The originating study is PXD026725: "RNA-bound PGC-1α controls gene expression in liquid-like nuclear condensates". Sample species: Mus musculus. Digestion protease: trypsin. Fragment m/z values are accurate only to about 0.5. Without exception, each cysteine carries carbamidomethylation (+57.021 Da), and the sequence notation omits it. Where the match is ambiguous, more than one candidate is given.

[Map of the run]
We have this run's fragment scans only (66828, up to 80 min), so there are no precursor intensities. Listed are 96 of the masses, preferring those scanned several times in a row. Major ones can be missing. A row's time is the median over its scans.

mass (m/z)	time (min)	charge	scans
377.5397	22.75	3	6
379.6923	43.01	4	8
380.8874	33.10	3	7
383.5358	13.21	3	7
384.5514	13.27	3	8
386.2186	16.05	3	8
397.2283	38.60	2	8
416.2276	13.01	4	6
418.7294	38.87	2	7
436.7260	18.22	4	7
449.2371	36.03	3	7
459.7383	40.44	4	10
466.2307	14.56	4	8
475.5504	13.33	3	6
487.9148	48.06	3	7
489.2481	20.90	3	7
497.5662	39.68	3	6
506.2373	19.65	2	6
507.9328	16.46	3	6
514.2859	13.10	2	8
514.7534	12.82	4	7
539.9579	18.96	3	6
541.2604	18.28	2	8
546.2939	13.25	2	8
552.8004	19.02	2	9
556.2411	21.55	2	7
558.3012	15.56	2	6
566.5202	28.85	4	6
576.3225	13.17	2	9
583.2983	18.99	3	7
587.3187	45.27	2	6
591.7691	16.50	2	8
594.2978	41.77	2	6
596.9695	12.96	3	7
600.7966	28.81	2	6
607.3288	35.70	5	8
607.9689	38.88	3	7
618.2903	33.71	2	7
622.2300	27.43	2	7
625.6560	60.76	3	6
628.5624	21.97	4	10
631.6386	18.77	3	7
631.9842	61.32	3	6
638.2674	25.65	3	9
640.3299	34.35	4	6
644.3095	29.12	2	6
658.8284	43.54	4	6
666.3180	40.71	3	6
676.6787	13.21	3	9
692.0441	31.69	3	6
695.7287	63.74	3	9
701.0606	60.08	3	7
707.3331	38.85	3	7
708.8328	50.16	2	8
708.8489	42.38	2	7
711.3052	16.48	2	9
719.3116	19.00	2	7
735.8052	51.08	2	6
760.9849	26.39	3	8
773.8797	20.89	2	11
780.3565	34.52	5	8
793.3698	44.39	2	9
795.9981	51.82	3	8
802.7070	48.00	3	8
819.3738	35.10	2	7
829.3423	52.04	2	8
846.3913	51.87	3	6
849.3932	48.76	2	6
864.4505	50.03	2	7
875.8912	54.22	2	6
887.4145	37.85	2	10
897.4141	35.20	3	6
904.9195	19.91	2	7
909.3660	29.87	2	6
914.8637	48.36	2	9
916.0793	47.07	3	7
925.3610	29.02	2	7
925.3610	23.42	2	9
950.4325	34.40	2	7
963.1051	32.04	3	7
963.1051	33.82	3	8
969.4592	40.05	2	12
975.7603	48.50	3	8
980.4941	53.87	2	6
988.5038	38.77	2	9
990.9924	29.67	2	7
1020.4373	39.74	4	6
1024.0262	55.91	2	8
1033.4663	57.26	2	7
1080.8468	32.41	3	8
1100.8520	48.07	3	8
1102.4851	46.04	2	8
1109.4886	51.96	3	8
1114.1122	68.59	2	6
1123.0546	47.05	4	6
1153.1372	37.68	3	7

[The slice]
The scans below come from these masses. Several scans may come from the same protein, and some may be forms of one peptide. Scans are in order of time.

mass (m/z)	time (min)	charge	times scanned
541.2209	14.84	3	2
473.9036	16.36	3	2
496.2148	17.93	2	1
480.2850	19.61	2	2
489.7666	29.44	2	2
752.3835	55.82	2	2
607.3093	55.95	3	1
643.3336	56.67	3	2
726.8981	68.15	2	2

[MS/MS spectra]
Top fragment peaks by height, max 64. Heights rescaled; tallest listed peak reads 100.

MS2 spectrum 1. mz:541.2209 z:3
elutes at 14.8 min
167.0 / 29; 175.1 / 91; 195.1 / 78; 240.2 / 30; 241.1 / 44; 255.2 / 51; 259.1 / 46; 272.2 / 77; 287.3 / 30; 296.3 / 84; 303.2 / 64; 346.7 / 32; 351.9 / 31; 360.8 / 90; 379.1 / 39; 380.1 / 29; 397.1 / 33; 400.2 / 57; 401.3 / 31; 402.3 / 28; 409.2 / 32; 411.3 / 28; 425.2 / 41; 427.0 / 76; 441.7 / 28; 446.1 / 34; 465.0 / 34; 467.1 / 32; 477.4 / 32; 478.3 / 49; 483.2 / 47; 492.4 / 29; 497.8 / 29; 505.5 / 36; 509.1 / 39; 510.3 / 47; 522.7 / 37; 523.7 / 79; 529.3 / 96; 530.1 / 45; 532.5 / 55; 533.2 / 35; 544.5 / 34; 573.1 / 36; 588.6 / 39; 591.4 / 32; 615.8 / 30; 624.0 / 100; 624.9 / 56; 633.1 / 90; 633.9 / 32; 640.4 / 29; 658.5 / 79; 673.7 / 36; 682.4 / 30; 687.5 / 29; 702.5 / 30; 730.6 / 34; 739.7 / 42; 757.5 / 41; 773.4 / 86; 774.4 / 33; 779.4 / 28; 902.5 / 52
Possible sequences:
1. GHGHSDEEDEEQPR, 0.99
Ion assignments: 167.0 is a(2)+, 175.1 is y(1)+, 195.1 is b(2)+, 272.2 is y(2)+, 287.3 is b(6)-H2O++, 296.3 is b(6)++, 360.8 is b(7)++, 400.2 is y(3)+, 425.2 is b(8)++, 529.3 is y(4)+, 640.4 is y(5)-H2O+, 658.5 is y(5)+, 773.4 is y(6)+, 774.4 is y(6)+ iso1, 902.5 is y(7)+

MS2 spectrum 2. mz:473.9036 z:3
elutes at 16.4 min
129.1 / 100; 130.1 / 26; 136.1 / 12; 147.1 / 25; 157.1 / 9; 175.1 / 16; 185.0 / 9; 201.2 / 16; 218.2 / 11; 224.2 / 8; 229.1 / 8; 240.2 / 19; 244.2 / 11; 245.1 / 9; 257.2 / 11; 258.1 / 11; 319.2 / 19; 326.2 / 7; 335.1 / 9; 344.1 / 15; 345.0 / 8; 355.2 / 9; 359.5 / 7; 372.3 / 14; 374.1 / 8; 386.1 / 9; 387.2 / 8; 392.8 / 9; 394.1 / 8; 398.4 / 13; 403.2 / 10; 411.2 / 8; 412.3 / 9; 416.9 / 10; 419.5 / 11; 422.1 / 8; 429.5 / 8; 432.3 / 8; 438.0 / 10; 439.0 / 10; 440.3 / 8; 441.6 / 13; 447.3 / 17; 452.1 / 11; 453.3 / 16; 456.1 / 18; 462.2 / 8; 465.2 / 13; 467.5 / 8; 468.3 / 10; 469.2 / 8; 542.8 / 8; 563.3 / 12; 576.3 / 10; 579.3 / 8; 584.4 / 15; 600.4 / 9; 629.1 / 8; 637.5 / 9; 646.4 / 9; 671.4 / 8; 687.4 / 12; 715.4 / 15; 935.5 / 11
Possible sequences:
1. KQDLDDEEKTAK, 0.99
Ion assignments: 129.1 is b(2)++ or y(1)-H2O+, 147.1 is y(1)+, 201.2 is y(2)-NH3+, 218.2 is y(2)+, 224.2 is y(4)++, 229.1 is a(2)+, 240.2 is b(2)-NH3+, 257.2 is b(2)+, 319.2 is y(3)+, 355.2 is b(3)-NH3+, 372.3 is b(3)+, 411.2 is y(7)++, 447.3 is y(4)+, 576.3 is y(5)+, 600.4 is b(5)+, 637.5 is b(11)++ or y(11)-H2O++, 646.4 is y(11)++, 715.4 is b(6)+, 935.5 is y(8)+

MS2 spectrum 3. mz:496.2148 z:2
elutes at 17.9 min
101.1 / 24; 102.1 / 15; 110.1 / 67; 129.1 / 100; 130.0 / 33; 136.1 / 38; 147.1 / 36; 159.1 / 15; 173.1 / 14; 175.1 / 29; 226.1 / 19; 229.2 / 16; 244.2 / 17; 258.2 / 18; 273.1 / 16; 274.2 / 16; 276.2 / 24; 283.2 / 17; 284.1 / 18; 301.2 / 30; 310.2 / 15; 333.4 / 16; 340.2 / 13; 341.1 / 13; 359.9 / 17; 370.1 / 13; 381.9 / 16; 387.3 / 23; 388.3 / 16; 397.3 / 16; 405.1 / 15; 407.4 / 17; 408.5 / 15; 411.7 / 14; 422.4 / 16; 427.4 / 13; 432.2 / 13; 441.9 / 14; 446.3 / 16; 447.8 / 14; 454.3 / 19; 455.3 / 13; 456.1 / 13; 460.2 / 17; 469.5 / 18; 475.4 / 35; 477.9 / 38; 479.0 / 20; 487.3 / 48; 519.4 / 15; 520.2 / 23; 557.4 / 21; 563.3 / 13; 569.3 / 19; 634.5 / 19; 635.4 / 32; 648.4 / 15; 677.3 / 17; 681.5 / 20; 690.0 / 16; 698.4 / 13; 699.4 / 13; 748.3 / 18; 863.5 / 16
Possible sequences:
1. QDLDDEEK, 0.99
Ion assignments: 101.1 is a(1)+, 129.1 is y(1)-H2O+, 147.1 is y(1)+, 226.1 is b(2)-H2O+, 244.2 is b(2)+, 258.2 is y(2)-H2O+, 276.2 is y(2)+, 340.2 is b(3)-NH3+, 405.1 is y(3)+, 432.2 is y(7)++, 454.3 is b(4)-H2O+, 487.3 is parent-H2O++, 520.2 is y(4)+, 569.3 is b(5)-H2O+, 635.4 is y(5)+, 748.3 is y(6)+, 863.5 is y(7)+

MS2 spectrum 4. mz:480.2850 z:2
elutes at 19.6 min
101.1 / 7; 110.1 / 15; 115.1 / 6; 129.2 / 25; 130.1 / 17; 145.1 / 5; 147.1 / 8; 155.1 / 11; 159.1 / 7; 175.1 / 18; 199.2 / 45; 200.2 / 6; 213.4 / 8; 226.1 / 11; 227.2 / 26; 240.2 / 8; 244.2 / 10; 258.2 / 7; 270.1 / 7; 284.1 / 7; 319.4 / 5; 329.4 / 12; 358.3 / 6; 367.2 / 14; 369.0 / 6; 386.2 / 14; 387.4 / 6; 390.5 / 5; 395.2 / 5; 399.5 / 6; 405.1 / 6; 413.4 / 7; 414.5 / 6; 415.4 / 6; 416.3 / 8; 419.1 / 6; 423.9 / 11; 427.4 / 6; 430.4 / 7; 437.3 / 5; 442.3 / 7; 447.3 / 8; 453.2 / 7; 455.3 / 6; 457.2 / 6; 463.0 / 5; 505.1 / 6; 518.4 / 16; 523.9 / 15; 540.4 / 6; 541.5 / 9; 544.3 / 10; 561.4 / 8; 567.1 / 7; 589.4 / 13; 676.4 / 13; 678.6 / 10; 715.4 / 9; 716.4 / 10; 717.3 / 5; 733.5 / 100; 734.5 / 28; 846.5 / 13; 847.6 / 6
Possible sequences:
1. LLGSAASGKR, 0.99
Ion assignments: 175.1 is y(1)+, 199.2 is a(2)+, 227.2 is b(2)+, 284.1 is b(3)+, 367.2 is y(8)++, 423.9 is y(9)++, 442.3 is b(5)+, 447.3 is y(4)+, 518.4 is y(5)+, 589.4 is y(6)+, 676.4 is y(7)+, 715.4 is y(8)-H2O+, 716.4 is y(8)-NH3+, 717.3 is y(8)-NH3+ iso1, 733.5 is y(8)+, 734.5 is y(8)+ iso1, 846.5 is y(9)+, 847.6 is y(9)+ iso1

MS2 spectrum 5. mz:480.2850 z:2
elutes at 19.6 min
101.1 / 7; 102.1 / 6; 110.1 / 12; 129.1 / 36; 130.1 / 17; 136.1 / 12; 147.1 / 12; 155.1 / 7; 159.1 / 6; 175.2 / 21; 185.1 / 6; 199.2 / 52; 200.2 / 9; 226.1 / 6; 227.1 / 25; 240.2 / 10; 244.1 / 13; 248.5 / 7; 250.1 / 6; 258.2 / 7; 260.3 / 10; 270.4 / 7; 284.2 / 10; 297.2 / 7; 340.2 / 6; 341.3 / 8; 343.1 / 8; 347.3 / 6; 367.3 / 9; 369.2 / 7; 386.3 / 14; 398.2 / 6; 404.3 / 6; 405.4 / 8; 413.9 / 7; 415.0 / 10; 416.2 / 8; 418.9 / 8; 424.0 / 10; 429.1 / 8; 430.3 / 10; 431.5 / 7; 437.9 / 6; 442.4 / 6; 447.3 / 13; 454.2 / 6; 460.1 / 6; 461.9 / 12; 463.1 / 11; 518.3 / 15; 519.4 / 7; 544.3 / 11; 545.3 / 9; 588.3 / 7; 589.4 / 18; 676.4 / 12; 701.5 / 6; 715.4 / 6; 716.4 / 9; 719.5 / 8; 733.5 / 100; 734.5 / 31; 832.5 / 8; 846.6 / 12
The same precursor as scan 4 and at about the same time. The peaks in common include that scan's y(4)+, y(5)+, y(6)+, y(7)+, y(8)+, y(8)++, y(9)+ and y(9)++.
Possible sequences:
1. LLGSAASGKR, 0.99
Ion assignments: 175.2 is y(1)+, 199.2 is a(2)+, 227.1 is b(2)+, 284.2 is b(3)+, 367.3 is y(8)++, 424.0 is y(9)++, 430.3 is y(4)-NH3+, 447.3 is y(4)+, 518.3 is y(5)+, 589.4 is y(6)+, 676.4 is y(7)+, 715.4 is y(8)-H2O+, 716.4 is y(8)-NH3+, 733.5 is y(8)+, 734.5 is y(8)+ iso1, 846.6 is y(9)+

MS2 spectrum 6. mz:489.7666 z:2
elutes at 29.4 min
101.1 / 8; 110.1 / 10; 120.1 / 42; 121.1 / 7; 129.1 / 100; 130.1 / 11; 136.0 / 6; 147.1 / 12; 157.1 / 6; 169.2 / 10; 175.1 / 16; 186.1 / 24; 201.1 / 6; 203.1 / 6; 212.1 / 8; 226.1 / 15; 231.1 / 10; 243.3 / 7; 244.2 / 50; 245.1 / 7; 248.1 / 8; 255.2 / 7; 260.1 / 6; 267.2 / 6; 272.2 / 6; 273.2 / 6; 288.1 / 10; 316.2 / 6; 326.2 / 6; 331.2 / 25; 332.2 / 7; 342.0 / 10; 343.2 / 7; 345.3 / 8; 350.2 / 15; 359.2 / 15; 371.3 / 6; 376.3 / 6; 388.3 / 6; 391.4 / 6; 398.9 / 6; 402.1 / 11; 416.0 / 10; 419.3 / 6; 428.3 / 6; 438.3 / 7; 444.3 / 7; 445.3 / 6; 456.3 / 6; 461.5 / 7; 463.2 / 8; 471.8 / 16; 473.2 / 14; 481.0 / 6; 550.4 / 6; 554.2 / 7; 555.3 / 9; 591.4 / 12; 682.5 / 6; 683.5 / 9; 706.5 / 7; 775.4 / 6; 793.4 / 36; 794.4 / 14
Possible sequences:
1. GKSDFLSPK, 0.99
Ion assignments: 120.1 is imm F, 129.1 is y(1)-H2O+, 147.1 is y(1)+, 169.2 is b(2)-NH3+, 186.1 is b(2)+, 226.1 is y(2)-H2O+, 244.2 is y(2)+, 255.2 is b(3)-H2O+, 273.2 is b(3)+, 331.2 is y(3)+, 388.3 is b(4)+, 444.3 is y(4)+, 591.4 is y(5)+, 706.5 is y(6)+, 775.4 is y(7)-H2O+, 793.4 is y(7)+, 794.4 is y(7)+ iso1

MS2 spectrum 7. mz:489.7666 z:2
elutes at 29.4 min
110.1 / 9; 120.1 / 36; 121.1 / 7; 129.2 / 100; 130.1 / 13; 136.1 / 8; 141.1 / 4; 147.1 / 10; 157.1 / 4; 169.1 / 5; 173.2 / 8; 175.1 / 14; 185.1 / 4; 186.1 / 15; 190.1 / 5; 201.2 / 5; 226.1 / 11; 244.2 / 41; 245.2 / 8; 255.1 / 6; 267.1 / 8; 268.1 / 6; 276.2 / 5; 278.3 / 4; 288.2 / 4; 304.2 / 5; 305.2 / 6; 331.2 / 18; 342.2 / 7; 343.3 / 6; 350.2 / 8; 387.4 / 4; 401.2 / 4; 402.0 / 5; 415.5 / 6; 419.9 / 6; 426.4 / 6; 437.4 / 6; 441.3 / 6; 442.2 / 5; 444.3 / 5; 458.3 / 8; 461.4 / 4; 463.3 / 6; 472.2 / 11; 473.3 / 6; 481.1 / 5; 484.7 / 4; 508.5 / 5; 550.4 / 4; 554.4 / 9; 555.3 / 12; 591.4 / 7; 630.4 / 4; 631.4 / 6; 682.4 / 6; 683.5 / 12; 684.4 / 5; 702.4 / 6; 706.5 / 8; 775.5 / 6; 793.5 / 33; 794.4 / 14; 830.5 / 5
Same precursor as scan 6 and at about the same time. Shared peaks include that scan's b(2)+, y(1)+, y(2)+, y(3)+, y(4)+, y(5)+ and y(7)+.
Possible sequences:
1. GKSDFLSPK, 0.99
Ion assignments: 120.1 is imm F, 129.2 is y(1)-H2O+, 147.1 is y(1)+, 169.1 is b(2)-NH3+, 186.1 is b(2)+, 226.1 is y(2)-H2O+, 244.2 is y(2)+, 255.1 is b(3)-H2O+, 331.2 is y(3)+, 426.4 is y(4)-H2O+, 444.3 is y(4)+, 591.4 is y(5)+, 630.4 is b(6)-H2O+, 631.4 is b(6)-NH3+, 775.5 is y(7)-H2O+, 793.5 is y(7)+, 794.4 is y(7)+ iso1

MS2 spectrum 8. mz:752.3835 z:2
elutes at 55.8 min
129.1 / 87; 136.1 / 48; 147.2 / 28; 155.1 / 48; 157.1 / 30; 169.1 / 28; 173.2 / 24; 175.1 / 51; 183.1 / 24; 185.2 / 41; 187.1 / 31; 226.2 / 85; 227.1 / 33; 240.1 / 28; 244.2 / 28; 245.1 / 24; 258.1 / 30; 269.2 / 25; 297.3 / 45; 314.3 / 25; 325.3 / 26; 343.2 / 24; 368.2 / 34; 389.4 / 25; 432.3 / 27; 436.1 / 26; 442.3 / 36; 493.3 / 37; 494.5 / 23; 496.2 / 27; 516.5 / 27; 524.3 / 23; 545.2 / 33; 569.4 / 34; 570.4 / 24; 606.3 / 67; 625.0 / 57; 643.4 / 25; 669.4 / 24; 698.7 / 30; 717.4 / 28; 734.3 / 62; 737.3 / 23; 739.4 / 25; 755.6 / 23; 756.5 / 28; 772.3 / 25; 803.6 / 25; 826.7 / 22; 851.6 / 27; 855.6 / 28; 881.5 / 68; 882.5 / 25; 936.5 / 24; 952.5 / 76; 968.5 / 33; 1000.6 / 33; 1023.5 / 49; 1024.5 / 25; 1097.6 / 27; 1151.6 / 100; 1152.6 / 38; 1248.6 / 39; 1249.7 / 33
Possible sequences:
1. VGVPGAAAFQLGCEK, 0.99
Ion assignments: 129.1 is a(2)+, 147.2 is y(1)+, 157.1 is b(2)+, 258.1 is y(2)-H2O+, 325.3 is a(4)+, 436.1 is y(3)+, 493.3 is y(4)+, 606.3 is y(5)+, 625.0 is y(12)++, 717.4 is y(6)-NH3+, 734.3 is y(6)+, 881.5 is y(7)+, 882.5 is y(7)+ iso1, 952.5 is y(8)+, 1023.5 is y(9)+, 1024.5 is y(9)+ iso1, 1151.6 is y(11)+, 1152.6 is y(11)+ iso1, 1248.6 is y(12)+, 1249.7 is y(12)+ iso1

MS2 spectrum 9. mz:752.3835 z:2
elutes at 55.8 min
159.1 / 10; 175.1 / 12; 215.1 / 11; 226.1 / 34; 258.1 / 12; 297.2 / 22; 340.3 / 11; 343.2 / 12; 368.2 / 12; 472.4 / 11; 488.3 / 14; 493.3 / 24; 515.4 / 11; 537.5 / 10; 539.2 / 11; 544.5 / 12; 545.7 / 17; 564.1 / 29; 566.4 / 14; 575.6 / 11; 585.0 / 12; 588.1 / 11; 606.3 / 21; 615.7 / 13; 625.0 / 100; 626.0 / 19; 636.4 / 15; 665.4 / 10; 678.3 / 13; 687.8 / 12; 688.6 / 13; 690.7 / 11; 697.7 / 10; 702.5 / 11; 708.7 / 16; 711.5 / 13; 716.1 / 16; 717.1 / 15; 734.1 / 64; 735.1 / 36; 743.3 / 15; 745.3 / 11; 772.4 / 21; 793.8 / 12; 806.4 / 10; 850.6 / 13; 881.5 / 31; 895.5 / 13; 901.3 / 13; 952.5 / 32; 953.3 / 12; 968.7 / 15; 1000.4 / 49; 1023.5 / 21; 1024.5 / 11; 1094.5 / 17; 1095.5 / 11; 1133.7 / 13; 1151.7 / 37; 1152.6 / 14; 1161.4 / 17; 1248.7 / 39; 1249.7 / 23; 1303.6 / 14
Same precursor as scan 8 and at about the same time. The peaks in common include scan 8's y(4)+, y(5)+, y(7)+, y(8)+, y(9)+, y(11)+, y(12)+ and y(12)++.
Possible sequences:
1. VGVPGAAAFQLGCEK, 0.99
Ion assignments: 493.3 is y(4)+, 606.3 is y(5)+, 625.0 is y(12)++, 743.3 is parent-H2O++, 881.5 is y(7)+, 952.5 is y(8)+, 953.3 is y(8)+ iso1, 1023.5 is y(9)+, 1024.5 is y(9)+ iso1, 1094.5 is y(10)+, 1095.5 is y(10)+ iso1, 1151.7 is y(11)+, 1152.6 is y(11)+ iso1, 1248.7 is y(12)+, 1249.7 is y(12)+ iso1

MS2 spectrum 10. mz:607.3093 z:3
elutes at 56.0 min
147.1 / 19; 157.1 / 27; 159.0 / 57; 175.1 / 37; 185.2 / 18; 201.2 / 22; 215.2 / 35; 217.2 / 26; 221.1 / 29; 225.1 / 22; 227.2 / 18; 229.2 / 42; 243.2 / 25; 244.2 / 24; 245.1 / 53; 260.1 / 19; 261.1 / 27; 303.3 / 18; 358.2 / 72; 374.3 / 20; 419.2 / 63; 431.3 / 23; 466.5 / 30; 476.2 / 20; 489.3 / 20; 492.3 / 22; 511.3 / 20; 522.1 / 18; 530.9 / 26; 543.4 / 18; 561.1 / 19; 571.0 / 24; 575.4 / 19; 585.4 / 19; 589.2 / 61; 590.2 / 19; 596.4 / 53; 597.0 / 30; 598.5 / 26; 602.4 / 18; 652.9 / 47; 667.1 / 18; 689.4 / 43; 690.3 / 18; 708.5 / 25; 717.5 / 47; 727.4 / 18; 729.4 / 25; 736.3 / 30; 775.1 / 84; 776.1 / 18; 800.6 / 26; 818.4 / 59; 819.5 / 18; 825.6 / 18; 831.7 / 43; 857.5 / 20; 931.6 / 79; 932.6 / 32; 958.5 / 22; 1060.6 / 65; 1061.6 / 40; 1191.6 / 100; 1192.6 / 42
Possible sequences:
1. SALDEIMELEEEKKR, 0.99
Ion assignments: 157.1 is y(1)-H2O+, 159.0 is b(2)+, 175.1 is y(1)+, 303.3 is y(2)+, 431.3 is y(3)+, 466.5 is y(7)++, 530.9 is y(8)++, 543.4 is y(4)-NH3+, 596.4 is y(9)++, 652.9 is y(10)++, 689.4 is y(5)+, 690.3 is y(5)+ iso1, 708.5 is y(11)-H2O++, 717.5 is y(11)++, 775.1 is y(12)++, 818.4 is y(6)+, 819.5 is y(6)+ iso1, 831.7 is y(13)++, 931.6 is y(7)+, 932.6 is y(7)+ iso1, 1060.6 is y(8)+, 1061.6 is y(8)+ iso1, 1191.6 is y(9)+, 1192.6 is y(9)+ iso1

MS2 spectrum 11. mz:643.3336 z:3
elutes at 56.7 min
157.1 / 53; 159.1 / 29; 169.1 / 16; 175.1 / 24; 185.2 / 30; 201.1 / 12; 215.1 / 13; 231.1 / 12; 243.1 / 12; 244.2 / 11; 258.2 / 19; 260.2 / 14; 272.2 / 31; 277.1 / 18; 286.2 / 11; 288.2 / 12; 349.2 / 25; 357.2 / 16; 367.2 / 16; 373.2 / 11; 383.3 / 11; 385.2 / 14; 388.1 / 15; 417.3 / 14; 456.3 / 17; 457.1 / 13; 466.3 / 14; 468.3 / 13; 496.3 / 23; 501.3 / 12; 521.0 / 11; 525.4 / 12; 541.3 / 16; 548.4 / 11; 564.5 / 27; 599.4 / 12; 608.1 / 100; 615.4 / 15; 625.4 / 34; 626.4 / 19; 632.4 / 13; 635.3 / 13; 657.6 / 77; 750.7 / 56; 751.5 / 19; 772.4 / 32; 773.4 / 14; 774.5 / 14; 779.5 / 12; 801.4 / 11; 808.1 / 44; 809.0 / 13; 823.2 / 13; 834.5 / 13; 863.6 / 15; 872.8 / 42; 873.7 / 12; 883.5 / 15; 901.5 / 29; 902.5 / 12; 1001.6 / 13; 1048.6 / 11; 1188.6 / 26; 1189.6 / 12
Possible sequences:
1. ALEDWVSSETTALPRPR, 0.99
Ion assignments: 157.1 is a(2)+ or y(1)-H2O+, 159.1 is imm W, 175.1 is y(1)+, 185.2 is b(2)+, 272.2 is y(2)+, 286.2 is a(3)+, 456.3 is y(8)++, 521.0 is y(9)++, 525.4 is y(4)+, 564.5 is y(10)++, 608.1 is y(11)++, 615.4 is b(5)+, 657.6 is y(12)++, 750.7 is y(13)++, 801.4 is b(7)+, 808.1 is y(14)++, 872.8 is y(15)++

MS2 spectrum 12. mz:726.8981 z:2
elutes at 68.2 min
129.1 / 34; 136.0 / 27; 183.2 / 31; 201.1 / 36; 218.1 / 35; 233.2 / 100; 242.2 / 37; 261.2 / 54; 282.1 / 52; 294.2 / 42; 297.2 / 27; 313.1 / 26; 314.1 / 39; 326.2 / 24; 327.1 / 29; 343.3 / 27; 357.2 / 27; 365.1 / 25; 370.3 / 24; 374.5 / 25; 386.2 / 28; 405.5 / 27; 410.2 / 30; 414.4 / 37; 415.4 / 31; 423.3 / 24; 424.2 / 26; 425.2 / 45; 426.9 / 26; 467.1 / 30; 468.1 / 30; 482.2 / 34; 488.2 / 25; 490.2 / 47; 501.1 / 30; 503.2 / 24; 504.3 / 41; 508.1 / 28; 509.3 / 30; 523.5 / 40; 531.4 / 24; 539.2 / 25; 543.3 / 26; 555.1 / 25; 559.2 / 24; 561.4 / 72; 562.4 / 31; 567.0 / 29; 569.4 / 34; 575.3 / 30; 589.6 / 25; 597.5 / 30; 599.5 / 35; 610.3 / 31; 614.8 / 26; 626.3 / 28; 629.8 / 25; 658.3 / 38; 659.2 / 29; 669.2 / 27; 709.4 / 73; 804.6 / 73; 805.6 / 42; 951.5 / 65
Possible sequences: no peptide assigned

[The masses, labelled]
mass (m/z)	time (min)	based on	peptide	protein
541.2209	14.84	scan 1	GHGHSDEEDEEQPR	Dcaf8
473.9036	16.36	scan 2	KQDLDDEEKTAK	Kin
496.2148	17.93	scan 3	QDLDDEEK	Kin
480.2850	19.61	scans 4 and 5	LLGSAASGKR	Kin
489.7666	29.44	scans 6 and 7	GKSDFLSPK	Kin
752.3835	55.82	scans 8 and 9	VGVPGAAAFQLGCEK	Cbfa2t2
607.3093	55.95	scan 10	SALDEIMELEEEKKR	Kin
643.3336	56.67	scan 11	ALEDWVSSETTALPRPR	Dcaf8
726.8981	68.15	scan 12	unknown	-

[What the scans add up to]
- Scans 1 and 11: 2 peptides of DDB1- and CUL4-associated factor 8 (Dcaf8, Q8N7N5). These scans cover residues 96-109 and 129-145 of its 591 residues.
- Scans 2, 3, 4, 5, 6, 7 and 10: 5 peptides of DNA/RNA-binding protein KIN17 (Kin, Q8K339). These scans cover residues 2-10, 160-171, 232-241 and 257-271 of its 391 residues.